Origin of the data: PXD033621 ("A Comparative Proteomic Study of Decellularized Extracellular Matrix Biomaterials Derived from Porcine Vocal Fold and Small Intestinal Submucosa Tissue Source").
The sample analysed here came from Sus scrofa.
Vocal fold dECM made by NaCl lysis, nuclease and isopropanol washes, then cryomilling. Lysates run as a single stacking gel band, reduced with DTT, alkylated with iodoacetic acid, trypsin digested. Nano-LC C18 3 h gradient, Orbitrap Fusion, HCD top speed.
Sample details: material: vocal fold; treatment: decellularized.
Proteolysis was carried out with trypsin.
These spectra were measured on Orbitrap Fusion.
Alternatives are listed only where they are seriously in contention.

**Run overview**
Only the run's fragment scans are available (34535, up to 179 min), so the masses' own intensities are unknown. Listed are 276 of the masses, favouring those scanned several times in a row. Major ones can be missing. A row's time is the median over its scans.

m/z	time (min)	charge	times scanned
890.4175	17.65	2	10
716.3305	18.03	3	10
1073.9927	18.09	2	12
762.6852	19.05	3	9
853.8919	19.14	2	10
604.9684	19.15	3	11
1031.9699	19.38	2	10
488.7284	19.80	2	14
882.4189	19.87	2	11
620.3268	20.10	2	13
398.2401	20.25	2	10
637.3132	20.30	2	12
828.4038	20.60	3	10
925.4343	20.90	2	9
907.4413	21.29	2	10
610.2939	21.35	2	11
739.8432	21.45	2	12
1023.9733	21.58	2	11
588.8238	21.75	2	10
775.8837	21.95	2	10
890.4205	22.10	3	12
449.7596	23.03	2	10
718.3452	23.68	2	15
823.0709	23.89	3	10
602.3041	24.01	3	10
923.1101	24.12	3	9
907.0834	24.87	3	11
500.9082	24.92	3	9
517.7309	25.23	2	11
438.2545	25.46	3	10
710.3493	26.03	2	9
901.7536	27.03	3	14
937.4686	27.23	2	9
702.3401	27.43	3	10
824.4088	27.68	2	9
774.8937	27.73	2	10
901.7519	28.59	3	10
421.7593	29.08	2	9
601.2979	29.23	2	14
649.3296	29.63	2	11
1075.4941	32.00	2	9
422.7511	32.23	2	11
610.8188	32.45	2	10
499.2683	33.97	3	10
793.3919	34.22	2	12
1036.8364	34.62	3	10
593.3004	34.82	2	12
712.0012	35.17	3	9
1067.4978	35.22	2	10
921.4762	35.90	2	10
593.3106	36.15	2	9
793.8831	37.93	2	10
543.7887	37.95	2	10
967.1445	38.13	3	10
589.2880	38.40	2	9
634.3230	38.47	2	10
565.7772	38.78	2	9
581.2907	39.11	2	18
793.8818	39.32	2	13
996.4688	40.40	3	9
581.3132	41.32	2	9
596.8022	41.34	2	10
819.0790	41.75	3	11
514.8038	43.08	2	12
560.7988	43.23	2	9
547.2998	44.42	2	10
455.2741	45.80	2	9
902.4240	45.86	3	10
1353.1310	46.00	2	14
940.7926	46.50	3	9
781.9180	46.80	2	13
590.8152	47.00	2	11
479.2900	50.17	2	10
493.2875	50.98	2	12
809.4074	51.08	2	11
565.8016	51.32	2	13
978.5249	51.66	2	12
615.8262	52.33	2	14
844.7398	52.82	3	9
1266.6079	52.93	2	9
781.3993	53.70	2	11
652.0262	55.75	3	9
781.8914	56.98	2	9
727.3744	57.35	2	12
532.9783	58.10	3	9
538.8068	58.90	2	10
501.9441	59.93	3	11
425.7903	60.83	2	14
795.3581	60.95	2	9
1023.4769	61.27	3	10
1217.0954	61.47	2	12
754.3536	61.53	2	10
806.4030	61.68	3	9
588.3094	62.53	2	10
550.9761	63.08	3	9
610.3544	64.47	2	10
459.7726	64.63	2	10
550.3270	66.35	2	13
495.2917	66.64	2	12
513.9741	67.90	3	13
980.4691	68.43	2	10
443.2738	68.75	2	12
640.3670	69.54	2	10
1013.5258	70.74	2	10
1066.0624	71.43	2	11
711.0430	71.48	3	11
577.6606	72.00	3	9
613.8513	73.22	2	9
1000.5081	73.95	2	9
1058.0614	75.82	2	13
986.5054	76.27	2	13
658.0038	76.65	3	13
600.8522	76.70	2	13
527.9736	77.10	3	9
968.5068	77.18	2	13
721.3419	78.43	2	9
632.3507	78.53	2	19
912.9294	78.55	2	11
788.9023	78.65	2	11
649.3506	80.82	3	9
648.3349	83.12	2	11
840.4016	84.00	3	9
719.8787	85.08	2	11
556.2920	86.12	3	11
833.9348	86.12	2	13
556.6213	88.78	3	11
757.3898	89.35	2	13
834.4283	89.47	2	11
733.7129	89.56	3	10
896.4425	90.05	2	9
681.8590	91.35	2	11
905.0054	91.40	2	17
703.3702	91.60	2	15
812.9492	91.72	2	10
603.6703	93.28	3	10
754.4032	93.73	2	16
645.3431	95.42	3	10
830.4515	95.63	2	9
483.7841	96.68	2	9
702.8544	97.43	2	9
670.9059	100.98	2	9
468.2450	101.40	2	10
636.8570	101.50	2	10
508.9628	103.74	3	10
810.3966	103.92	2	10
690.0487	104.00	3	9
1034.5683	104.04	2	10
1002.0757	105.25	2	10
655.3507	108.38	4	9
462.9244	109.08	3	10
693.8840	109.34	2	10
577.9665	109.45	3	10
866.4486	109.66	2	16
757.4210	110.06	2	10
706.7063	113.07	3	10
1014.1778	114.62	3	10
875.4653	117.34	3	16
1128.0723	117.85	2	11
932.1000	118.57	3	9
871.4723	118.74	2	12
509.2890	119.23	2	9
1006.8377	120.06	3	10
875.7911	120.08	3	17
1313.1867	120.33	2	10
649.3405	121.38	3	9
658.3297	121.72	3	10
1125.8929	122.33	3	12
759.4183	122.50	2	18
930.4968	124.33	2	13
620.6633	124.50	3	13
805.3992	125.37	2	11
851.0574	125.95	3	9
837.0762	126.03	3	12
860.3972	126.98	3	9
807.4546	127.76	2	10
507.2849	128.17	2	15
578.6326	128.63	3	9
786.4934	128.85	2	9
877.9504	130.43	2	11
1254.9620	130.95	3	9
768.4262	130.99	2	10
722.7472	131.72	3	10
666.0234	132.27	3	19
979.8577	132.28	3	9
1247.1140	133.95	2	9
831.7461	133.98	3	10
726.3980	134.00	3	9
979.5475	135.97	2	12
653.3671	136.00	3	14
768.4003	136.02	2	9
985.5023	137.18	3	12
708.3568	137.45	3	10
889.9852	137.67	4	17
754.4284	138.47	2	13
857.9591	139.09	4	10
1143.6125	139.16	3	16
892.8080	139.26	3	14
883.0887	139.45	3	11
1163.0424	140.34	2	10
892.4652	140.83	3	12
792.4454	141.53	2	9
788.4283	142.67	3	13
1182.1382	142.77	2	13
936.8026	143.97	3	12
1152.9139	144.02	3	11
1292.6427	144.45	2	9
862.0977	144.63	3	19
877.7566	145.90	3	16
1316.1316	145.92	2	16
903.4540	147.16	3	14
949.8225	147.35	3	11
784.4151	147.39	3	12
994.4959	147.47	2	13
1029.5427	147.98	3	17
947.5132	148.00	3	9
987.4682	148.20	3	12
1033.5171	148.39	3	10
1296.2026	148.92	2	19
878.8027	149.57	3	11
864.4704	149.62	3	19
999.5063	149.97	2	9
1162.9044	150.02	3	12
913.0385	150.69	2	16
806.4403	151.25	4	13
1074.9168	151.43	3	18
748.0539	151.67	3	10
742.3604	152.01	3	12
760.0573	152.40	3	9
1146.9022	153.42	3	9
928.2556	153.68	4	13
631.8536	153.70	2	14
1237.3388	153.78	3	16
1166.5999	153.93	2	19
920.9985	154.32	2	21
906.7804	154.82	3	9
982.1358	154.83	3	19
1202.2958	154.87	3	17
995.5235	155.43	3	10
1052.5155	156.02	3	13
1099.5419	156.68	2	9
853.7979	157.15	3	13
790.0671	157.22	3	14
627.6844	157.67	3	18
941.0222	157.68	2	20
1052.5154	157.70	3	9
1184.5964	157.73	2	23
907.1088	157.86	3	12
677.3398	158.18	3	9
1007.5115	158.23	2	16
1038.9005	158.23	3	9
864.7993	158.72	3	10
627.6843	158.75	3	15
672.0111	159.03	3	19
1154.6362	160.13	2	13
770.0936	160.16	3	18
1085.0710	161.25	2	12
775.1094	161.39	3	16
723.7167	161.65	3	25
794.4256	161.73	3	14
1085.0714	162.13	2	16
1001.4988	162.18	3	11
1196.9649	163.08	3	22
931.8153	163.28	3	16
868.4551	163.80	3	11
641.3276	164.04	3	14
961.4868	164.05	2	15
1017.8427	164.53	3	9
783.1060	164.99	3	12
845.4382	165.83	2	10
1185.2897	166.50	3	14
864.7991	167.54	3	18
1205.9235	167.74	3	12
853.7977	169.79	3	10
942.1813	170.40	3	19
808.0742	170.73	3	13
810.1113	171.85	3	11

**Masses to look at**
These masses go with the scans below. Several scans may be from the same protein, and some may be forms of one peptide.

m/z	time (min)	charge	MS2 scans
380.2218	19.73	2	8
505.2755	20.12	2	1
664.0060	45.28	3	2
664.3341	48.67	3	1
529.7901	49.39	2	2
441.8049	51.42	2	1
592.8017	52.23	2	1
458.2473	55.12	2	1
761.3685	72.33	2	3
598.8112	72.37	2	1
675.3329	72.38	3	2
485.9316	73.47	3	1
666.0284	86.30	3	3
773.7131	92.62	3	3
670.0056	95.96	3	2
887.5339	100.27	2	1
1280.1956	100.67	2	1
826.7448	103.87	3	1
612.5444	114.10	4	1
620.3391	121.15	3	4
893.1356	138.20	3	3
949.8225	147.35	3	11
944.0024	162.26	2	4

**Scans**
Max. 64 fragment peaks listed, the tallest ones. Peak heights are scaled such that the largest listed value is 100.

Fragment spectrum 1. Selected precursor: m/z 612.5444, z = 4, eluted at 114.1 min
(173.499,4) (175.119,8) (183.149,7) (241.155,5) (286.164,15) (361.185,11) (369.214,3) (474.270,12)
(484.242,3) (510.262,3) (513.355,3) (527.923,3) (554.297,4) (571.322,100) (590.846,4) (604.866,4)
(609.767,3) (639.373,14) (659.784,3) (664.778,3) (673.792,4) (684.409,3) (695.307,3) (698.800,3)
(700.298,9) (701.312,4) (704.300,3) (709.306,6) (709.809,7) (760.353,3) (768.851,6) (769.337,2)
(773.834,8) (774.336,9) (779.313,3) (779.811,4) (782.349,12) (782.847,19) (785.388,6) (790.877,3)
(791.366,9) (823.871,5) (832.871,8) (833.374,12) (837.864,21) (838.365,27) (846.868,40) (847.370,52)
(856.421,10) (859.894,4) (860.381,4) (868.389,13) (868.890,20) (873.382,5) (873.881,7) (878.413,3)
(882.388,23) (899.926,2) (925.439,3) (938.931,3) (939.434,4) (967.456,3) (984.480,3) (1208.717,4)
Putative peptide: EGVYTVFAPTNEAFQALPLGER with a calcium ion in place of two protons (+37.947 Da) (unlocalised), uncertain, 40%
Protein: Transforming growth factor-beta-induced protein ig-h3 (TGFBI, O11780), if the peptide is right
Ion assignments:
m/z 175.119: y1+
m/z 286.164: y5++
m/z 361.185: y3+
m/z 474.270: y4+
m/z 554.297: y5-NH3+
m/z 571.322: y5+
m/z 684.409: y6+
m/z 790.877: y14++
m/z 899.926: y16++

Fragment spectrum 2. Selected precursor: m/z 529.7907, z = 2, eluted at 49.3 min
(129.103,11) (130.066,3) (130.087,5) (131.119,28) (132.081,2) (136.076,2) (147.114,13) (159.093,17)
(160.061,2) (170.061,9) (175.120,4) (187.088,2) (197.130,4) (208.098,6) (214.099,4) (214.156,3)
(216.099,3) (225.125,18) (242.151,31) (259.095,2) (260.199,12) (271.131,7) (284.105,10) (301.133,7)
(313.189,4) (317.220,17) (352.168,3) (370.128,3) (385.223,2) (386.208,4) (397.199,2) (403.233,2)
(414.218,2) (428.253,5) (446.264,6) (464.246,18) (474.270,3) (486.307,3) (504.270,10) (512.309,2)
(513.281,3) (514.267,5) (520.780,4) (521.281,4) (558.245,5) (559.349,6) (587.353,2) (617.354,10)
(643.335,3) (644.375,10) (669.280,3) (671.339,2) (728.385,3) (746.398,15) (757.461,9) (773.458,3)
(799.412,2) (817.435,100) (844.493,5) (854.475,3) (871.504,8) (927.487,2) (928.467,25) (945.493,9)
Putative peptide: LQAEIES(fo)IK, probable, 90%
Protein: IF rod domain-containing protein (A0A4X1W649)
Ion assignments:
m/z 129.103: y1-H2O+
m/z 130.087: y1-NH3+
m/z 147.114: y1+
m/z 214.156: a2+
m/z 225.125: b2-NH3+
m/z 242.151: b2+
m/z 260.199: y2+
m/z 313.189: b3+
m/z 464.246: y8-H2O++
m/z 504.270: y4+
m/z 521.281: p-NH3++
m/z 617.354: y5+
m/z 728.385: y6-H2O+
m/z 746.398: y6+
m/z 817.435: y7+
m/z 927.487: y8-H2O+
m/z 928.467: y8-NH3+
m/z 945.493: y8+

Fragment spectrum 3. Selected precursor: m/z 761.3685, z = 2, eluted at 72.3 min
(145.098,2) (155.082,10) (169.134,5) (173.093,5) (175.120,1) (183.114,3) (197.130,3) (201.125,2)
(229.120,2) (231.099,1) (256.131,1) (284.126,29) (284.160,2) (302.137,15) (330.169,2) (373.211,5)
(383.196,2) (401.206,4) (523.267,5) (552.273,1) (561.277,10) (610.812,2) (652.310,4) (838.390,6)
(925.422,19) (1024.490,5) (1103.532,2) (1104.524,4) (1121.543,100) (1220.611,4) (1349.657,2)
Putative peptide: ATEVPVSWESFNR, secure, 99%
Protein: Gelsolin (GSN, P20305)
Ion assignments:
m/z 145.098: a2+
m/z 155.082: b2-H2O+
m/z 169.134: int(VP-CO)
m/z 173.093: b2+
m/z 175.120: y1+
m/z 197.130: int(VP)
m/z 201.125: int(EV-CO)
m/z 229.120: int(EV)
m/z 231.099: int(TE)
m/z 284.126: b3-H2O+
m/z 284.160: int(PVS)
m/z 302.137: b3+
m/z 330.169: int(TEV)
m/z 373.211: a4+
m/z 383.196: b4-H2O+
m/z 401.206: b4+
m/z 523.267: y4+
m/z 552.273: y9-H2O++
m/z 561.277: y9++
m/z 610.812: y10++
m/z 652.310: y5+
m/z 838.390: y6+
m/z 925.422: y7+
m/z 1024.490: y8+
m/z 1103.532: y9-H2O+
m/z 1104.524: y9-NH3+
m/z 1121.543: y9+
m/z 1220.611: y10+
m/z 1349.657: y11+

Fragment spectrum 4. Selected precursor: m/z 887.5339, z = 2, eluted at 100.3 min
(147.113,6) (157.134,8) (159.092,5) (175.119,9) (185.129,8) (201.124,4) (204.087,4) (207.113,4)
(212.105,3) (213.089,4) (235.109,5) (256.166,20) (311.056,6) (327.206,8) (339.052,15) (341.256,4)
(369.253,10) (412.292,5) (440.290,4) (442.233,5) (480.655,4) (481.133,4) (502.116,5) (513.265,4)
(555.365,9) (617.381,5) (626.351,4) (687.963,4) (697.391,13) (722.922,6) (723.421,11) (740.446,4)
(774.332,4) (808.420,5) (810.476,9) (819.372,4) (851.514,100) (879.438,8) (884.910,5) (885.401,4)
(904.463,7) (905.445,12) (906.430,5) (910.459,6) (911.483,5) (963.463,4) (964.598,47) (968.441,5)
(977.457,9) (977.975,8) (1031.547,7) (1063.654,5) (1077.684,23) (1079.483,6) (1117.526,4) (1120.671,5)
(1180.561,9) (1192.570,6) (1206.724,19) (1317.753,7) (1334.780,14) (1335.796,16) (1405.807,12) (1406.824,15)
Putative peptide: ALALAQEILPQAPIAVR, secure, 99%
Protein: Enoyl-CoA hydratase domain containing 2 (ECHDC2, A0A5G2R939)
Ion assignments:
m/z 157.134: a2+
m/z 175.119: y1+
m/z 185.129: b2+
m/z 256.166: b3+
m/z 341.256: a4+
m/z 369.253: b4+
m/z 412.292: a5+
m/z 440.290: b5+
m/z 442.233: int(LAQE)
m/z 555.365: y5+
m/z 697.391: b7+
m/z 810.476: b8+
m/z 851.514: y8+
m/z 964.598: y9+
m/z 1077.684: y10+
m/z 1206.724: y11+
m/z 1317.753: y12-NH3+
m/z 1334.780: y12+
m/z 1405.807: y13+

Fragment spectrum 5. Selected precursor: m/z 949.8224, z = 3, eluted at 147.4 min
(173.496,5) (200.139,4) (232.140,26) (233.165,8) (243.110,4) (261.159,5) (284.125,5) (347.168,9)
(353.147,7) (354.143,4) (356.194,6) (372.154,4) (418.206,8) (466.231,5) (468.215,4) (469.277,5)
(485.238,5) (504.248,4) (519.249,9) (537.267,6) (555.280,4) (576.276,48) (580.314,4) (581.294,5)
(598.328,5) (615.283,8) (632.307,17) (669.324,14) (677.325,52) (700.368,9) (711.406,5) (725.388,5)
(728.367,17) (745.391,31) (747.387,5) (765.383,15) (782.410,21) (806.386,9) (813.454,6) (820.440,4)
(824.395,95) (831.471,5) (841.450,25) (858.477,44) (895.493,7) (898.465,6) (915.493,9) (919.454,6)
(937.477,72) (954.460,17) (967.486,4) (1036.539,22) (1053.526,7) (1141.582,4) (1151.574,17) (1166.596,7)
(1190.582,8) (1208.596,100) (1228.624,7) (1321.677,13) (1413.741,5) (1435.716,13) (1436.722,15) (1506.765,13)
Putative peptide: LFENQLIGPESIANIGDVLFTGTADGR, secure, 99%
Protein: Adipocyte plasma membrane-associated protein (APMAP, A0A287A6K7)
Ion assignments:
m/z 232.140: y2+
m/z 233.165: a2+
m/z 243.110: int(NQ)
m/z 261.159: b2+
m/z 284.125: int(GPE)
m/z 347.168: y3+
m/z 354.143: int(ENQ-H2O)
m/z 356.194: int(NQL)
m/z 372.154: int(ENQ)
m/z 418.206: y4+
m/z 469.277: int(NQLI)
m/z 485.238: int(ENQL)
m/z 504.248: b4+
m/z 519.249: y5+
m/z 576.276: y6+
m/z 615.283: b5-NH3+
m/z 632.307: b5+
m/z 677.325: y7+
m/z 728.367: b6-NH3+
m/z 745.391: b6+
m/z 806.386: y8-H2O+
m/z 824.395: y8+
m/z 841.450: b7-NH3+
m/z 858.477: b7+
m/z 898.465: b8-NH3+
m/z 915.493: b8+
m/z 919.454: y9-H2O+
m/z 937.477: y9+
m/z 1036.539: y10+
m/z 1141.582: b10+
m/z 1151.574: y11+
m/z 1190.582: y12-H2O+
m/z 1208.596: y12+
m/z 1228.624: b11+
m/z 1321.677: y13+
m/z 1435.716: y14+
m/z 1436.722: y14+ isotope
m/z 1506.765: y15+

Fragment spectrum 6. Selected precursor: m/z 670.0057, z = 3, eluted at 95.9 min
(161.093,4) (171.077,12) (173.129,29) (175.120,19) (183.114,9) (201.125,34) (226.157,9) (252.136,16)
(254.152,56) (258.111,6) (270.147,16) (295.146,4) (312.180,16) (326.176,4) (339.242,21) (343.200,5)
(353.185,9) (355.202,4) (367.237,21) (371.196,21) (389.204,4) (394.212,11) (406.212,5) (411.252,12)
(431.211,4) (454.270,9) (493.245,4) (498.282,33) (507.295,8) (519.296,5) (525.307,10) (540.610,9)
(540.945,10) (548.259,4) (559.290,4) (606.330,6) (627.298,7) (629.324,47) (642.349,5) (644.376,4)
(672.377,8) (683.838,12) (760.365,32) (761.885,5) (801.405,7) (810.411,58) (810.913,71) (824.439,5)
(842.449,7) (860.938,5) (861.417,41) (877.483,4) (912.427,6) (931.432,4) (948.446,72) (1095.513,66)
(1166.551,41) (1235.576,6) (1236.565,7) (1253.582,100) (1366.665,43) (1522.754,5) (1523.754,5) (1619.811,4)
Putative peptide: LSSTPGVISAFSTMMSVHR, secure, 99%
Protein: ATP synthase peripheral stalk subunit OSCP, mitochondrial (ATP5PO, Q2EN81)
Ion assignments:
m/z 173.129: a2+
m/z 175.120: y1+
m/z 183.114: b2-H2O+
m/z 201.125: b2+
m/z 254.152: int(PGV)
m/z 270.147: b3-H2O+
m/z 312.180: y2+
m/z 355.202: int(TPGV)
m/z 367.237: int(PGVI)
m/z 371.196: b4-H2O+
m/z 389.204: b4+
m/z 411.252: y3+
m/z 431.211: y7++
m/z 454.270: int(PGVIS)
m/z 498.282: y4+
m/z 525.307: int(PGVISA)
m/z 548.259: y9++
m/z 627.298: y11++
m/z 629.324: y5+
m/z 642.349: b7+
m/z 683.838: y12++
m/z 760.365: y6+
m/z 761.885: y14++
m/z 801.405: y15-H2O++
m/z 810.411: y15++
m/z 810.913: y15++ isotope
m/z 860.938: y16++
m/z 861.417: y7+
m/z 948.446: y8+
m/z 1095.513: y9+
m/z 1166.551: y10+
m/z 1235.576: y11-H2O+
m/z 1236.565: y11-NH3+
m/z 1253.582: y11+
m/z 1366.665: y12+
m/z 1522.754: y14+
m/z 1523.754: y14+ isotope
m/z 1619.811: y15+

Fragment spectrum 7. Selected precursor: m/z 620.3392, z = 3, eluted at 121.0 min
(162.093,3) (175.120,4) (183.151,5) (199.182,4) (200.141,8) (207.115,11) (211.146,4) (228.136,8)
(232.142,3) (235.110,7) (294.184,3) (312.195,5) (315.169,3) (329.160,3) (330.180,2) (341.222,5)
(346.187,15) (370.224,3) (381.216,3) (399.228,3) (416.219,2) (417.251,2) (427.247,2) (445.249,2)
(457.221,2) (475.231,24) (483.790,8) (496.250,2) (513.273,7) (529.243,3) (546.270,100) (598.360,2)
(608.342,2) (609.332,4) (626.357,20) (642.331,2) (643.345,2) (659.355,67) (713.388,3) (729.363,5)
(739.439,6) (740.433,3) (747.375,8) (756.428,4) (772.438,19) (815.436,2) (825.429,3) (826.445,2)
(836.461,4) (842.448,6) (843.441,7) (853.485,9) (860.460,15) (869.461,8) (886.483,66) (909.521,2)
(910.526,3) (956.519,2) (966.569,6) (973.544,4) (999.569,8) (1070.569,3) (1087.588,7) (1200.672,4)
Putative peptide: FSPLTSNLINLLAENGR, secure, 99%
Protein: ATP synthase peripheral stalk subunit OSCP, mitochondrial (ATP5PO, Q2EN81)
Ion assignments:
m/z 175.120: y1+
m/z 183.151: int(PL-CO)
m/z 200.141: int(NL-CO)
m/z 207.115: a2+
m/z 211.146: int(PL)
m/z 228.136: int(NL)
m/z 232.142: y2+
m/z 235.110: b2+
m/z 294.184: int(PLT-H2O)
m/z 312.195: int(PLT)
m/z 315.169: int(SNL)
m/z 329.160: y3-NH3+
m/z 330.180: y6++
m/z 341.222: int(NLI)
m/z 346.187: y3+
m/z 399.228: int(SPLT)
m/z 416.219: int(LTSN)
m/z 417.251: a4+
m/z 445.249: b4+
m/z 457.221: y4-H2O+
m/z 475.231: y4+
m/z 513.273: int(PLTSN)
m/z 529.243: y5-NH3+
m/z 546.270: y5+
m/z 626.357: int(PLTSNL)
m/z 642.331: y6-NH3+
m/z 659.355: y6+
m/z 729.363: b7-H2O+
m/z 747.375: b7+
m/z 772.438: y7+
m/z 842.448: b8-H2O+
m/z 843.441: b8-NH3+
m/z 860.460: b8+
m/z 869.461: y8-NH3+
m/z 886.483: y8+
m/z 956.519: b9-NH3+
m/z 973.544: b9+
m/z 999.569: y9+
m/z 1070.569: b10-NH3+
m/z 1087.588: b10+
m/z 1200.672: b11+

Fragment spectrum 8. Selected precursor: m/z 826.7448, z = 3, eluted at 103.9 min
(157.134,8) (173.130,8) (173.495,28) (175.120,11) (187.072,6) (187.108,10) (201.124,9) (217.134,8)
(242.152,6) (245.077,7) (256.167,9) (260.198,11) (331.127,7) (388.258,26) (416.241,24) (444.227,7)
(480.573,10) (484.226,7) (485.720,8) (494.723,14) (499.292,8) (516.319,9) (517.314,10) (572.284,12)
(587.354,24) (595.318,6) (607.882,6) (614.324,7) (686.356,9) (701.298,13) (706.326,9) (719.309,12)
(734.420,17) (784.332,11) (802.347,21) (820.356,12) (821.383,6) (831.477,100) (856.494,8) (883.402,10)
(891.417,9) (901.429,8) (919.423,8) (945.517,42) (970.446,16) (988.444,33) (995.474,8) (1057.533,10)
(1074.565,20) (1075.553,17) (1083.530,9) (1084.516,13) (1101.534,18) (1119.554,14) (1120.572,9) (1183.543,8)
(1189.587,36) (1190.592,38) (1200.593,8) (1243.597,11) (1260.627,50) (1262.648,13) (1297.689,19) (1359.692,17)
Putative peptide: VSN(deam)GAGTMTVSLVADENPFAQGALK, probable, 90%
Protein: Gelsolin (GSN, P20305)
Ion assignments:
m/z 173.130: int(TV-CO)
m/z 187.072: int(AD)
m/z 187.108: b2+
m/z 201.124: int(TV)
m/z 242.152: int(GAL)
m/z 245.077: int(DE)
m/z 260.198: y2+
m/z 331.127: int(SN(deam)GA)
m/z 388.258: y4+
m/z 416.241: y8++
m/z 444.227: int(PFAQ)
m/z 499.292: y5-NH3+
m/z 516.319: y5+
m/z 572.284: int(PFAQGA)
m/z 587.354: y6+
m/z 701.298: b8-H2O+
m/z 719.309: b8+
m/z 734.420: y7+
m/z 802.347: b9-H2O+
m/z 820.356: b9+
m/z 831.477: y8+
m/z 919.423: b10+
m/z 945.517: y9+
m/z 988.444: b11-H2O+
m/z 1057.533: y10-NH3+
m/z 1074.565: y10+
m/z 1101.534: b12-H2O+
m/z 1119.554: b12+
m/z 1189.587: y11+
m/z 1190.592: y11+ isotope
m/z 1200.593: b13-H2O+
m/z 1243.597: y12-NH3+
m/z 1260.627: y12+
m/z 1359.692: y13+

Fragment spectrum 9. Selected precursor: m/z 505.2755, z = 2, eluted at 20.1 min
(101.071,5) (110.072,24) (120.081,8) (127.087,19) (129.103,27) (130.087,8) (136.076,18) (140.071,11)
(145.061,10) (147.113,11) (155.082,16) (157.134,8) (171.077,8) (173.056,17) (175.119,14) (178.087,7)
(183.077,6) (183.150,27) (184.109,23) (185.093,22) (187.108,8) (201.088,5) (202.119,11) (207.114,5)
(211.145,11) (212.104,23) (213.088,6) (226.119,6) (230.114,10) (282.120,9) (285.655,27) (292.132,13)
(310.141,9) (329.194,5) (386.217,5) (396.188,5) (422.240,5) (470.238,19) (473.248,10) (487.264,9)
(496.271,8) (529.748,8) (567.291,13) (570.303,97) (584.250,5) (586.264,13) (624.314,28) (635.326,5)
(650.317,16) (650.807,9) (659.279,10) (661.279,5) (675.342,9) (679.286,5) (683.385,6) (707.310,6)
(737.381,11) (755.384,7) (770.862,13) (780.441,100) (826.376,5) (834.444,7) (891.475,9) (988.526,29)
Putative peptide: QTPLPSGPGR, secure, 99%
Protein: ABI family member 3 binding protein (ABI3BP, A0A8D1C1Z1)
Ion assignments:
m/z 101.071: a1+
m/z 175.119: y1+
m/z 202.119: a2+
m/z 212.104: b2-H2O+
m/z 213.088: b2-NH3+
m/z 230.114: b2+
m/z 285.655: y6++
m/z 310.141: b3-NH3+
m/z 329.194: y3+
m/z 386.217: y4+
m/z 396.188: int(PSGPG)
m/z 422.240: b4-H2O+
m/z 473.248: y5+
m/z 496.271: p-H2O++
m/z 570.303: y6+
m/z 683.385: y7+
m/z 780.441: y8+

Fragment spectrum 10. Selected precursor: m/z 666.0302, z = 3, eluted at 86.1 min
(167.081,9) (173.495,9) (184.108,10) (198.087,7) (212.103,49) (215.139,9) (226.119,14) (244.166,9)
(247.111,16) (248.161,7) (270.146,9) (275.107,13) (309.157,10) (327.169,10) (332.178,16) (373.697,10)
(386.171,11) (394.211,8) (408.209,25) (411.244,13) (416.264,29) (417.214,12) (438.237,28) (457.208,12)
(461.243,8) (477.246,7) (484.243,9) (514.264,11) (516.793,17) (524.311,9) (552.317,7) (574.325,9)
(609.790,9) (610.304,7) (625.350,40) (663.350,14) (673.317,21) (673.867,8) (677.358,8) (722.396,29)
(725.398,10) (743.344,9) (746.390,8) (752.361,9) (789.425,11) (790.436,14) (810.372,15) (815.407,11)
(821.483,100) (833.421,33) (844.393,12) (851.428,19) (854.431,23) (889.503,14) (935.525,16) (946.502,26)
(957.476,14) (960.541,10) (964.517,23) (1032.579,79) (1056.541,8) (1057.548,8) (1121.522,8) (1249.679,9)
Putative peptide: TPAPAPQTSLPNPVTYLTK, secure, 99%
Protein: NADH dehydrogenase [ubiquinone] 1 beta subcomplex subunit 10 (A0A8D0R7A9)
Ion assignments:
m/z 184.108: int(PN-CO)
m/z 212.103: int(PN)
m/z 215.139: int(LT)
m/z 226.119: int(PQ)
m/z 248.161: y2+
m/z 270.146: b3+
m/z 309.157: int(PNP)
m/z 327.169: int(PQT)
m/z 394.211: int(PAPQ)
m/z 411.244: y7++
m/z 438.237: b5+
m/z 461.243: int(PVTY)
m/z 516.793: y9++
m/z 524.311: y4+
m/z 574.325: int(PVTYL)
m/z 663.350: b7+
m/z 722.396: y13-H2O++
m/z 746.390: b8-H2O+
m/z 821.483: y7+
m/z 833.421: b9-H2O+
m/z 851.428: b9+
m/z 935.525: y8+
m/z 946.502: b10-H2O+
m/z 964.517: b10+
m/z 1032.579: y9+

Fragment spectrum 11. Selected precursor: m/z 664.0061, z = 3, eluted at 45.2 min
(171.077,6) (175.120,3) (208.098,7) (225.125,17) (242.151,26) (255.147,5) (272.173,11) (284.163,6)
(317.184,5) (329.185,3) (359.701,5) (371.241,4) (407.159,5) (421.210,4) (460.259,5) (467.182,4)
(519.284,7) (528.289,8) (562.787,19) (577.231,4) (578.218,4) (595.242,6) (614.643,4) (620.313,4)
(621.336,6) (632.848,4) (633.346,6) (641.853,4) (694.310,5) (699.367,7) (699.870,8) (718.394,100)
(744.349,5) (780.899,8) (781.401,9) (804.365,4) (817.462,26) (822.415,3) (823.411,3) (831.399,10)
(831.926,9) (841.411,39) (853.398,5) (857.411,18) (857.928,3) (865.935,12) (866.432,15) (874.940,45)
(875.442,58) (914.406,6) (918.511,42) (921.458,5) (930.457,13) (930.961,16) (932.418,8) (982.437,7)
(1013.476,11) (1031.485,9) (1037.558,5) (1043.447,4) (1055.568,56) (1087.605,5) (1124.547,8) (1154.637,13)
Putative peptide: IQSTYDQVHTVPSYVPR, secure, 99%
Protein: ABI family member 3 binding protein (ABI3BP, A0A8D1C1Z1)
Ion assignments:
m/z 175.120: y1+
m/z 225.125: b2-NH3+
m/z 242.151: b2+
m/z 255.147: y2-NH3+
m/z 272.173: y2+
m/z 284.163: int(VPS)
m/z 329.185: b3+
m/z 359.701: y6++
m/z 371.241: y3+
m/z 407.159: int(YDQ)
m/z 467.182: int(STYD)
m/z 519.284: y9-H2O++
m/z 528.289: y9++
m/z 621.336: y5+
m/z 632.848: y11-H2O++
m/z 633.346: y11-NH3++
m/z 641.853: y11++
m/z 699.367: y12++
m/z 699.870: y12++ isotope
m/z 718.394: y6+
m/z 780.899: y13++
m/z 781.401: y13++ isotope
m/z 817.462: y7+
m/z 822.415: y14-H2O++
m/z 865.935: y15-H2O++
m/z 866.432: y15-NH3++
m/z 874.940: y15++
m/z 875.442: y15++ isotope
m/z 918.511: y8+
m/z 930.457: y16-NH3++
m/z 930.961: y16-NH3++ isotope
m/z 1037.558: y9-H2O+
m/z 1055.568: y9+
m/z 1154.637: y10+

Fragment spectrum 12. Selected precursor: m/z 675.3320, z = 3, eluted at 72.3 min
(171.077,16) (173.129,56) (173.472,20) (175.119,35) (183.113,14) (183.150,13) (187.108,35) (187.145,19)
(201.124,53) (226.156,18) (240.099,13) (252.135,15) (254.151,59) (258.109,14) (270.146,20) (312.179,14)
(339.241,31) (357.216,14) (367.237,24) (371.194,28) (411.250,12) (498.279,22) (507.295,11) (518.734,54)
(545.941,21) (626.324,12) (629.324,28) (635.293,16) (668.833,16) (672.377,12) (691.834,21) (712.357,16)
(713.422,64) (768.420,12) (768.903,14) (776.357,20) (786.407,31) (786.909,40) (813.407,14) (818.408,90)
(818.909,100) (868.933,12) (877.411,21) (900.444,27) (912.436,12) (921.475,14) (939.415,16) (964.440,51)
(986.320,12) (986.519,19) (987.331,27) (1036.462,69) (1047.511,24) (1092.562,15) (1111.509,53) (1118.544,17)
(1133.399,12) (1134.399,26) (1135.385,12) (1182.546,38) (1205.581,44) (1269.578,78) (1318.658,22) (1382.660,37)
Compared with scan 6, the neutral mass is about 15.98 Da heavier. Shared peaks include that scan's b2+, y1+, y2+, y3+, y4+ and y5+. Shifted by that mass: that scan's y6+ to 776.357, y7+ to 877.411, y8+ to 964.440, y9+ to 1111.509, y10+ to 1182.546.
Putative peptide: LSSTPGVISAFSTM(ox)MSVHR, probable, 85%; else LSSTPGVISAFSTMM(ox)SVHR, outside chance, 5%
Protein: ATP synthase peripheral stalk subunit OSCP, mitochondrial (ATP5PO, Q2EN81)
Ion assignments for the leading candidate:
m/z 173.129: a2+
m/z 175.119: y1+
m/z 183.113: b2-H2O+
m/z 187.108: int(SV)
m/z 201.124: b2+
m/z 254.151: int(PGV)
m/z 270.146: b3-H2O+
m/z 312.179: y2+
m/z 357.216: int(GVIS)
m/z 367.237: int(PGVI)
m/z 371.194: b4-H2O+
m/z 411.250: y3+
m/z 498.279: y4+
m/z 629.324: y5+
m/z 635.293: y11++
m/z 691.834: y12++
m/z 712.357: y6-CH4SO+
m/z 776.357: y6+
m/z 786.407: y15-CH4SO++
m/z 786.909: y15-CH4SO++ isotope
m/z 813.407: y7-CH4SO+
m/z 818.408: y15++
m/z 818.909: y15++ isotope
m/z 868.933: y16++
m/z 877.411: y7+
m/z 900.444: y8-CH4SO+
m/z 912.436: y17++
m/z 964.440: y8+
m/z 1047.511: y9-CH4SO+
m/z 1111.509: y9+
m/z 1118.544: y10-CH4SO+
m/z 1182.546: y10+
m/z 1205.581: y11-CH4SO+
m/z 1269.578: y11+
m/z 1318.658: y12-CH4SO+
m/z 1382.660: y12+

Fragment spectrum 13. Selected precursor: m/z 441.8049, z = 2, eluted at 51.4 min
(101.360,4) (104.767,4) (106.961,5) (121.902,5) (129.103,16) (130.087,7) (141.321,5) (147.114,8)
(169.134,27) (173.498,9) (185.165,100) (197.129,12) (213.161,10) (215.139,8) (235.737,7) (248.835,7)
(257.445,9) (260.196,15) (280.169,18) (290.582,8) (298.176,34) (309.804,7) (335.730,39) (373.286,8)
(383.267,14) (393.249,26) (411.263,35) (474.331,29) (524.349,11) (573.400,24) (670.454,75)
Putative peptide: VIPVTIIK, secure, 99%
Protein: ABI family member 3 binding protein (ABI3BP, A0A8D1C1Z1)
Ion assignments:
m/z 129.103: y1-H2O+
m/z 130.087: y1-NH3+
m/z 147.114: y1+
m/z 169.134: int(PV-CO)
m/z 185.165: a2+
m/z 197.129: int(PV)
m/z 213.161: b2+
m/z 215.139: int(TI)
m/z 260.196: y2+
m/z 280.169: int(PVT-H2O)
m/z 298.176: int(PVT)
m/z 335.730: y6++
m/z 373.286: y3+
m/z 383.267: y7-H2O++
m/z 411.263: int(IPVT)
m/z 474.331: y4+
m/z 524.349: int(PVTII)
m/z 573.400: y5+
m/z 670.454: y6+

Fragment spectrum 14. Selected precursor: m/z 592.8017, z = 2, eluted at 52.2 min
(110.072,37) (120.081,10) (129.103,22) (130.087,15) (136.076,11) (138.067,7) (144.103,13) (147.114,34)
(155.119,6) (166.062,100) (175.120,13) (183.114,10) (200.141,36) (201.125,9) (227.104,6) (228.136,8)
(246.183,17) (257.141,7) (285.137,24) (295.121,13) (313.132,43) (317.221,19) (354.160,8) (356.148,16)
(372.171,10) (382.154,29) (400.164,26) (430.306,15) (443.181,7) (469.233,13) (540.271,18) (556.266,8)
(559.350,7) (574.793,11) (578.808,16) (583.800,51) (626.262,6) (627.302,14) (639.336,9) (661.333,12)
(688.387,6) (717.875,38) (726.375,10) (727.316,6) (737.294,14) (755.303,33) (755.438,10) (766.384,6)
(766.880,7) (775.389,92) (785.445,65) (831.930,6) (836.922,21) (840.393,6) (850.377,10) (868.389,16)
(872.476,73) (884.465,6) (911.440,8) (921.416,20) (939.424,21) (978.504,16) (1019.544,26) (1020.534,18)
Putative peptide: (fo)-HFSPEEIAVK, probable, 85%
Protein: Heat shock protein beta-6 (HSPB6, A0A4X1TIY7)
Ion assignments:
m/z 110.072: Imm-H
m/z 120.081: Imm-F
m/z 129.103: y1-H2O+
m/z 130.087: y1-NH3+
m/z 138.067: a1+
m/z 147.114: y1+
m/z 166.062: b1+
m/z 227.104: int(PE)
m/z 246.183: y2+
m/z 285.137: a2+
m/z 295.121: b2-H2O+
m/z 313.132: b2+
m/z 317.221: y3+
m/z 356.148: int(PEE)
m/z 372.171: a3+
m/z 382.154: b3-H2O+
m/z 400.164: b3+
m/z 430.306: y4+
m/z 443.181: int(SPEE)
m/z 469.233: int(PEEI)
m/z 540.271: int(PEEIA)
m/z 559.350: y5+
m/z 583.800: p-H2O++
m/z 626.262: b5+
m/z 639.336: int(PEEIAV)
m/z 688.387: y6+
m/z 737.294: b6-H2O+
m/z 755.303: b6+
m/z 785.445: y7+
m/z 840.393: a7+
m/z 850.377: b7-H2O+
m/z 868.389: b7+
m/z 872.476: y8+
m/z 921.416: b8-H2O+
m/z 939.424: b8+
m/z 1019.544: y9+

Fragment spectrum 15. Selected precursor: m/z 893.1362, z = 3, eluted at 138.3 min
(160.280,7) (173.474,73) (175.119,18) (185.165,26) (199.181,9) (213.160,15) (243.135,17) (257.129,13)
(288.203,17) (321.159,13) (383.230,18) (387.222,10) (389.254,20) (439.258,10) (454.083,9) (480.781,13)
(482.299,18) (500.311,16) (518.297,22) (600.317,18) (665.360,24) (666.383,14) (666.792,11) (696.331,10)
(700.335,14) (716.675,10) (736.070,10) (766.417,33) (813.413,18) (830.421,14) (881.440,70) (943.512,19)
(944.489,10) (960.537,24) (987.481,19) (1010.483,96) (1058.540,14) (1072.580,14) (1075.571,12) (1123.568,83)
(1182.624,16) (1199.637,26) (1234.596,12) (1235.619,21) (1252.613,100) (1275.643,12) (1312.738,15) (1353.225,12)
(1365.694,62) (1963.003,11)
Putative peptide: VISTVTNN(deam)IQQIIEIEDTFETLR, favoured, 70%; else VISTVTN(deam)NIQQIIEIEDTFETLR, outside chance, 25%
Protein: Transforming growth factor-beta-induced protein ig-h3 (TGFBI, O11780)
Ion assignments for the leading candidate:
m/z 175.119: y1+
m/z 185.165: a2+
m/z 213.160: b2+
m/z 243.135: int(IE)
m/z 288.203: y2+
m/z 383.230: b4-H2O+
m/z 389.254: y3+
m/z 482.299: b5-H2O+
m/z 500.311: b5+
m/z 518.297: y4+
m/z 665.360: y5+
m/z 766.417: y6+
m/z 813.413: b8-NH3+
m/z 830.421: b8+
m/z 881.440: y7+
m/z 943.512: b9+
m/z 1010.483: y8+
m/z 1123.568: y9+
m/z 1199.637: b11+
m/z 1234.596: y10-H2O+
m/z 1252.613: y10+
m/z 1365.694: y11+
m/z 1963.003: y16+

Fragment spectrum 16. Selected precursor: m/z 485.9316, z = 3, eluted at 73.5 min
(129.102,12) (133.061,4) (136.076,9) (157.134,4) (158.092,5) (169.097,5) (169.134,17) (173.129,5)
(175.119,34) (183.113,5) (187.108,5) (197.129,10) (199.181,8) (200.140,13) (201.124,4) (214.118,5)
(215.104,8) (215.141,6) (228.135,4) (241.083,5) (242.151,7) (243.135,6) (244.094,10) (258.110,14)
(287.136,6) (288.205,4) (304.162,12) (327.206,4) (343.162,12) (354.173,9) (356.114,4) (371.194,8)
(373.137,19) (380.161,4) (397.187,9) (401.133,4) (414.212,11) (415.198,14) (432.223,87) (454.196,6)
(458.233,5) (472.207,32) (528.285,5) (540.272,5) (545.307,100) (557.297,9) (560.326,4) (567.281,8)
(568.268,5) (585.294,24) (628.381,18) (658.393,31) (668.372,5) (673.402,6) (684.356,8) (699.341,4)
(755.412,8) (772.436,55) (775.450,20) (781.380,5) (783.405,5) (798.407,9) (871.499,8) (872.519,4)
Putative peptide: VDQEIVNIIQER, secure, 99%
Protein: NADH dehydrogenase [ubiquinone] 1 beta subcomplex subunit 10 (A0A8D0R7A9)
Ion assignments:
m/z 158.092: y1-NH3+
m/z 175.119: y1+
m/z 187.108: a2+
m/z 200.140: int(NI-CO)
m/z 214.118: int(VN)
m/z 215.104: b2+
m/z 215.141: int(EI-CO)
m/z 228.135: int(NI)
m/z 242.151: int(IQ)
m/z 243.135: int(EI)
m/z 244.094: int(DQ)
m/z 258.110: int(QE)
m/z 287.136: y2-NH3+
m/z 304.162: y2+
m/z 327.206: int(IVN)
m/z 343.162: b3+
m/z 371.194: int(QEI)
m/z 373.137: int(DQE)
m/z 414.212: y3-H2O+
m/z 415.198: y3-NH3+
m/z 432.223: y3+
m/z 454.196: b4-H2O+
m/z 472.207: b4+
m/z 528.285: y4-NH3+
m/z 545.307: y4+
m/z 557.297: a5+
m/z 567.281: b5-H2O+
m/z 568.268: b5-NH3+
m/z 585.294: b5+
m/z 658.393: y5+
m/z 684.356: b6+
m/z 755.412: y6-NH3+
m/z 772.436: y6+
m/z 781.380: b7-NH3+
m/z 798.407: b7+
m/z 871.499: y7+

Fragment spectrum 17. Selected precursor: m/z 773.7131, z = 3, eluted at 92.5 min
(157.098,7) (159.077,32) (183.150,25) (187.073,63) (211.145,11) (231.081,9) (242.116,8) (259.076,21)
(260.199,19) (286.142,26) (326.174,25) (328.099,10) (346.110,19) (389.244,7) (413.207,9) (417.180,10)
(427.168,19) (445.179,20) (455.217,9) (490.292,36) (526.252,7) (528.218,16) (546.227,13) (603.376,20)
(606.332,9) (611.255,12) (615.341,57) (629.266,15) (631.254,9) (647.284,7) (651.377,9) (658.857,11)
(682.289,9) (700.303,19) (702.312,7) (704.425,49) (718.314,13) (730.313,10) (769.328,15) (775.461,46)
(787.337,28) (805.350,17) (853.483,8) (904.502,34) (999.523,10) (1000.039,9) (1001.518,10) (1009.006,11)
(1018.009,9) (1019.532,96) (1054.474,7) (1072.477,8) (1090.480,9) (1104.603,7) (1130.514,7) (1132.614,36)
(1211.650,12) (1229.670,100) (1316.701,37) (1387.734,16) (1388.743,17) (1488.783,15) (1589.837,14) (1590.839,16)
Putative peptide: GEVPC(cm)SVTTASPLDEATLTELK, secure, 99%
Protein: ATP synthase peripheral stalk subunit OSCP, mitochondrial (ATP5PO, Q2EN81)
Ion assignments:
m/z 159.077: a2+
m/z 183.150: int(PL-CO)
m/z 187.073: b2+
m/z 211.145: int(PL)
m/z 231.081: int(PC(cm)-CO)
m/z 259.076: int(PC(cm))
m/z 260.199: y2+
m/z 286.142: b3+
m/z 326.174: int(EVP)
m/z 328.099: int(PC(cm)S-H2O)
m/z 346.110: int(PC(cm)S)
m/z 389.244: y3+
m/z 413.207: int(SPLD)
m/z 445.179: int(VPC(cm)S)
m/z 455.217: int(PLDE)
m/z 490.292: y4+
m/z 526.252: int(PLDEA)
m/z 546.227: int(PC(cm)SVT)
m/z 603.376: y5+
m/z 606.332: y11-H2O++
m/z 615.341: y11++
m/z 658.857: y12++
m/z 704.425: y6+
m/z 730.313: b7+
m/z 775.461: y7+
m/z 904.502: y8+
m/z 1001.518: y9-H2O+
m/z 1009.006: y19-NH3++
m/z 1019.532: y9+
m/z 1072.477: b11-H2O+
m/z 1090.480: b11+
m/z 1132.614: y10+
m/z 1211.650: y11-H2O+
m/z 1229.670: y11+
m/z 1316.701: y12+
m/z 1387.734: y13+
m/z 1388.743: y13+ isotope
m/z 1488.783: y14+
m/z 1589.837: y15+
m/z 1590.839: y15+ isotope

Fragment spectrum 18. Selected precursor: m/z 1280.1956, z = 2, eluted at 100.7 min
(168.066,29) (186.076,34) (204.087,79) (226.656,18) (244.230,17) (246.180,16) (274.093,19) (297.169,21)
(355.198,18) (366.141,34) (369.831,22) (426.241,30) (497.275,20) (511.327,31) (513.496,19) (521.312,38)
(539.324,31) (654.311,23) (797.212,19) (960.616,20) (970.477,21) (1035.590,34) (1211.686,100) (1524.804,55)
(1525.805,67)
Putative peptide: APSVALPTAQVPTDPGHFSVLLDVK, probable, 90%
Protein: Heat shock protein beta-6 (HSPB6, A0A4X1TIY7)
Ion assignments:
m/z 246.180: y2+
m/z 355.198: b4+
m/z 426.241: b5+
m/z 497.275: int(PTAQV)
m/z 511.327: a6+
m/z 521.312: b6-H2O+
m/z 539.324: b6+
m/z 1035.590: b11+
m/z 1211.686: y11+
m/z 1524.804: y14+
m/z 1525.805: y14+ isotope

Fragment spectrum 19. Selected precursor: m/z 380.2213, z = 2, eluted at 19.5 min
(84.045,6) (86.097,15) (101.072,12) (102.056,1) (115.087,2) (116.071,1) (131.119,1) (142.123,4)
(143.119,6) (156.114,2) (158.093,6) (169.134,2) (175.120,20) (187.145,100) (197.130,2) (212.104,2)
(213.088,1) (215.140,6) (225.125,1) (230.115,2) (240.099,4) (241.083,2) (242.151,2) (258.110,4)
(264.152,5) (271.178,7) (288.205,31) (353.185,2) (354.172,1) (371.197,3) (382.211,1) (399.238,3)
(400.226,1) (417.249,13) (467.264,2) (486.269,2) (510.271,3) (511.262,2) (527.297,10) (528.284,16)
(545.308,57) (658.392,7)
Putative peptide: TLAS(fo)ALR, uncertain, 50%; else TLPSSVR, outside chance, 15%; else TLGEIAR, outside chance, 5%; else TLPSVSR, outside chance, 5%
Protein: Enoyl-CoA hydratase domain containing 2 (ECHDC2, A0A5G2R939), if the peptide is right
Ion assignments for the leading candidate:
m/z 86.097: Imm-L/I
m/z 158.093: y1-NH3+
m/z 175.120: y1+
m/z 187.145: a2+
m/z 197.130: b2-H2O+
m/z 215.140: b2+
m/z 240.099: int(AS(fo)A-H2O)
m/z 258.110: int(AS(fo)A)
m/z 264.152: y5-H2O++
m/z 271.178: y2-NH3+
m/z 288.205: y2+
m/z 371.197: int(LAS(fo)A)
m/z 527.297: y5-H2O+
m/z 528.284: y5-NH3+
m/z 545.308: y5+
m/z 658.392: y6+

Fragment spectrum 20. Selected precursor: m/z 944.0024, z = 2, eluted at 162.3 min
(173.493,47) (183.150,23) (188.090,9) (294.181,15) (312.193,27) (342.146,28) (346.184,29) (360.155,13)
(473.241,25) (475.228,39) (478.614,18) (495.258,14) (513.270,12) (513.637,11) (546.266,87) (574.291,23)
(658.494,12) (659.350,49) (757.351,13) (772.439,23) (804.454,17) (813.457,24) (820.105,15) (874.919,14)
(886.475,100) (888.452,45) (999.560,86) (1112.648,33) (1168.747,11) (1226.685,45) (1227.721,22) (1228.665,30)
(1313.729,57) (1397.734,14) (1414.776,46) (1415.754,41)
Compared with scan 7, the neutral mass is about 27.99 Da heavier. Recurring here: scan 7's y3+, y4+, y5+, y6+, y7+, y8+ and y9+. Shifted by that mass: scan 7's b4+ to 473.241, b8+ to 888.452, b11+ to 1228.665.
Putative peptide: (fo)-FSPLTSNLINLLAENGR, favoured, 80%; else FS(fo)PLTSNLINLLAENGR, outside chance, 10%
Protein: ATP synthase peripheral stalk subunit OSCP, mitochondrial (ATP5PO, Q2EN81)
Ion assignments for the leading candidate:
m/z 294.181: int(PLT-H2O)
m/z 312.193: int(PLT)
m/z 342.146: b3-H2O+
m/z 346.184: y3+
m/z 360.155: b3+
m/z 473.241: b4+
m/z 475.228: y4+
m/z 513.270: int(PLTSN)
m/z 546.266: y5+
m/z 574.291: b5+
m/z 659.350: y6+
m/z 757.351: b7-H2O+
m/z 772.439: y7+
m/z 804.454: y15-NH3++
m/z 886.475: y8+
m/z 888.452: b8+
m/z 999.560: y9+
m/z 1112.648: y10+
m/z 1226.685: y11+
m/z 1228.665: b11+
m/z 1313.729: y12+
m/z 1397.734: y13-NH3+
m/z 1414.776: y13+

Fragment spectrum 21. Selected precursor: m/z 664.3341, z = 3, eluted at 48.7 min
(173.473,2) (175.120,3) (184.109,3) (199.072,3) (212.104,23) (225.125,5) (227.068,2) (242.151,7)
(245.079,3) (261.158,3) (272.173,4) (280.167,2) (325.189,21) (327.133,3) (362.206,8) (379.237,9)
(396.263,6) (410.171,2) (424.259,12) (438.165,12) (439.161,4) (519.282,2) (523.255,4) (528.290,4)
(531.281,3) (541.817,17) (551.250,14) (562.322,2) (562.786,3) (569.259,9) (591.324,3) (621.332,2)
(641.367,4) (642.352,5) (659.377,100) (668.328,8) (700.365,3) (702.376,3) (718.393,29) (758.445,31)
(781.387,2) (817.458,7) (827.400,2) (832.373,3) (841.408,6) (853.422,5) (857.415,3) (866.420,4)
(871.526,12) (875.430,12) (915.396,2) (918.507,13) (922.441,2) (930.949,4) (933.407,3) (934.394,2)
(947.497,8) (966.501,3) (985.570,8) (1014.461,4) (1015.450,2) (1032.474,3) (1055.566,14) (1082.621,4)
Against scan 11, the neutral mass is about 0.98 Da heavier. Recurring here: that scan's y1+, y2+, y5+, y6+, y7+, y8+, y9+ and y9++. Moved by the same mass, divided by the ion's charge: that scan's y11++ to 642.352, y13++ to 781.387, y15++ to 875.430.
Putative peptide: IQSTYDQ(deam)VHTVPSYVPR, probable, 95%
Protein: ABI family member 3 binding protein (ABI3BP, A0A8D1C1Z1)
Ion assignments:
m/z 175.120: y1+
m/z 225.125: b2-NH3+
m/z 242.151: b2+
m/z 272.173: y2+
m/z 519.282: y9-H2O++
m/z 528.290: y9++
m/z 621.332: y5+
m/z 642.352: y11++
m/z 718.393: y6+
m/z 781.387: y13++
m/z 817.458: y7+
m/z 866.420: y15-H2O++
m/z 875.430: y15++
m/z 918.507: y8+
m/z 930.949: y16-NH3++
m/z 1055.566: y9+

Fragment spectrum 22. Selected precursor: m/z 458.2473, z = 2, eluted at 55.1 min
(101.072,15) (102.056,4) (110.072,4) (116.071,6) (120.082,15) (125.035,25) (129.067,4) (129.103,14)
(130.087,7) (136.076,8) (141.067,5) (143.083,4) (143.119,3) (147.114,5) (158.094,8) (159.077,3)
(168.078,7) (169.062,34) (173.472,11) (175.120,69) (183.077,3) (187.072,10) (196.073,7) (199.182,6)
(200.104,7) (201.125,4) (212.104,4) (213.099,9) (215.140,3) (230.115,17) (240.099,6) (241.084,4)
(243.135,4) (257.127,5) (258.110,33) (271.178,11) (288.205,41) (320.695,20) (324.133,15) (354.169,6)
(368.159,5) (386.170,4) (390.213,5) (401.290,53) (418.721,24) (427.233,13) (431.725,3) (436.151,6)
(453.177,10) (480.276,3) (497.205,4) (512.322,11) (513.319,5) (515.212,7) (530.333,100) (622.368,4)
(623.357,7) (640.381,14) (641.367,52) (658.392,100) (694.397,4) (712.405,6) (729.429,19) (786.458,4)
Putative peptide: (fo)-TGAQELLR, probable, 85%
Protein: Gelsolin (GSN, P20305)
Ion assignments:
m/z 101.072: Imm-Q
m/z 102.056: a1+
m/z 129.067: int(GA)
m/z 158.094: y1-NH3+
m/z 159.077: a2+
m/z 169.062: b2-H2O+
m/z 175.120: y1+
m/z 187.072: b2+
m/z 200.104: int(AQ)
m/z 215.140: int(EL-CO)
m/z 230.115: a3+
m/z 240.099: b3-H2O+
m/z 243.135: int(EL)
m/z 257.127: int(GAQ)
m/z 258.110: b3+
m/z 271.178: y2-NH3+
m/z 288.205: y2+
m/z 320.695: y5-H2O++
m/z 368.159: b4-H2O+
m/z 386.170: b4+
m/z 401.290: y3+
m/z 497.205: b5-H2O+
m/z 512.322: y4-H2O+
m/z 515.212: b5+
m/z 530.333: y4+
m/z 640.381: y5-H2O+
m/z 641.367: y5-NH3+
m/z 658.392: y5+
m/z 712.405: y6-NH3+
m/z 729.429: y6+
m/z 786.458: y7+

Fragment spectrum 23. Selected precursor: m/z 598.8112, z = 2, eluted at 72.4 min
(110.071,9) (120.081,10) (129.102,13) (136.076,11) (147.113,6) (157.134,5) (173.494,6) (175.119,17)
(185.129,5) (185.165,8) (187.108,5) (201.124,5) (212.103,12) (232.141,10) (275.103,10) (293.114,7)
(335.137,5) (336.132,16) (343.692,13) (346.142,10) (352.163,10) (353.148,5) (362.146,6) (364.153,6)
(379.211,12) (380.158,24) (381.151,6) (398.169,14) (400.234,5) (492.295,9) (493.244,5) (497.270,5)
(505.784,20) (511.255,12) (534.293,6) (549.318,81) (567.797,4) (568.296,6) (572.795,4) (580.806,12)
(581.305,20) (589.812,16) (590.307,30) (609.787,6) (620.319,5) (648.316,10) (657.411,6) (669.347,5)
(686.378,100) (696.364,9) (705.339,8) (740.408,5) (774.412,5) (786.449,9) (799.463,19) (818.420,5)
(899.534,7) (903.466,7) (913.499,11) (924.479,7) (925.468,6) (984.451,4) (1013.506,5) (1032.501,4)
Putative peptide: (fo)-TGPNLHGLFGR, probable, 85%
Protein: Cytochrome c (CYCS, P62895)
Ion assignments:
m/z 110.071: Imm-H
m/z 120.081: Imm-F
m/z 175.119: y1+
m/z 212.103: int(PN)
m/z 232.141: y2+
m/z 343.692: y6++
m/z 379.211: y3+
m/z 380.158: b4-H2O+
m/z 398.169: b4+
m/z 400.234: y7++
m/z 492.295: y4+
m/z 493.244: b5-H2O+
m/z 497.270: y9-NH3++
m/z 505.784: y9++
m/z 511.255: b5+
m/z 534.293: y10++
m/z 549.318: y5+
m/z 589.812: p-H2O++
m/z 590.307: p-NH3++
m/z 620.319: a6+
m/z 648.316: b6+
m/z 669.347: y6-NH3+
m/z 686.378: y6+
m/z 705.339: b7+
m/z 799.463: y7+
m/z 818.420: b8+
m/z 913.499: y8+

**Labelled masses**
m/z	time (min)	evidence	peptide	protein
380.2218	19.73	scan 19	TLAS(fo)ALR (uncertain)	ECHDC2, if the peptide is right
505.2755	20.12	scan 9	QTPLPSGPGR	ABI3BP
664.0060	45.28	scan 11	IQSTYDQVHTVPSYVPR	ABI3BP
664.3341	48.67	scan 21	IQSTYDQ(deam)VHTVPSYVPR	ABI3BP
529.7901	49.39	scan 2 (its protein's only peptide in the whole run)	LQAEIES(fo)IK	IF rod domain-containing protein (A0A4X1W649) (rests on one peptide)
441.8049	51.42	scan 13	VIPVTIIK	ABI3BP
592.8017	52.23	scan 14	(fo)-HFSPEEIAVK	HSPB6
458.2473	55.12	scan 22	(fo)-TGAQELLR	GSN
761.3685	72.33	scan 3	ATEVPVSWESFNR	GSN
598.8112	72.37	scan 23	(fo)-TGPNLHGLFGR	CYCS
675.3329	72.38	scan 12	LSSTPGVISAFSTM(ox)MSVHR (site uncertain)	ATP5PO
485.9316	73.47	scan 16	VDQEIVNIIQER	NADH dehydrogenase [ubiquinone] 1 beta subcomplex subunit 10 (A0A8D0R7A9)
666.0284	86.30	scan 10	TPAPAPQTSLPNPVTYLTK	NADH dehydrogenase [ubiquinone] 1 beta subcomplex subunit 10 (A0A8D0R7A9)
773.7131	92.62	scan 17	GEVPC(cm)SVTTASPLDEATLTELK	ATP5PO
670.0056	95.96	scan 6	LSSTPGVISAFSTMMSVHR	ATP5PO
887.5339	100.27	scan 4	ALALAQEILPQAPIAVR	ECHDC2
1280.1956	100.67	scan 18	APSVALPTAQVPTDPGHFSVLLDVK	HSPB6
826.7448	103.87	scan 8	VSN(deam)GAGTMTVSLVADENPFAQGALK	GSN
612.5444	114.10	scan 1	EGVYTVFAPTNEAFQALPLGER and a calcium ion in place of two protons (+37.947 Da), position not fixed by the fragments (only a guess)	TGFBI, if the peptide is right
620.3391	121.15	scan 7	FSPLTSNLINLLAENGR	ATP5PO
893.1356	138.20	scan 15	VISTVTNN(deam)IQQIIEIEDTFETLR (site uncertain)	TGFBI
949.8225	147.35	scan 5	LFENQLIGPESIANIGDVLFTGTADGR	APMAP
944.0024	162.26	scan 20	(fo)-FSPLTSNLINLLAENGR (site uncertain)	ATP5PO

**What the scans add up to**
- Scans 3, 8 and 22: 3 peptides of Gelsolin (GSN, P20305). These scans cover residues 190-202, 293-317 and 606-613 of its 772 residues.
- Scans 6, 7, 12, 17 and 20: 3 peptides of ATP synthase peripheral stalk subunit OSCP, mitochondrial (ATP5PO, Q2EN81). These scans cover residues 101-158 of its 213 residues.
- Scans 9, 11, 13 and 21: 3 peptides of ABI family member 3 binding protein (ABI3BP, A0A8D1C1Z1). These scans cover residues 223-239, 241-248 and 1269-1278 of its 1668 residues.
- Scans 10 and 16: 2 peptides of NADH dehydrogenase [ubiquinone] 1 beta subcomplex subunit 10 (A0A8D0R7A9). These scans cover residues 140-158 and 221-232 of its 299 residues.
- Scans 14 and 18: 2 peptides of Heat shock protein beta-6 (HSPB6, A0A4X1TIY7). These scans cover residues 57-91 of its 163 residues.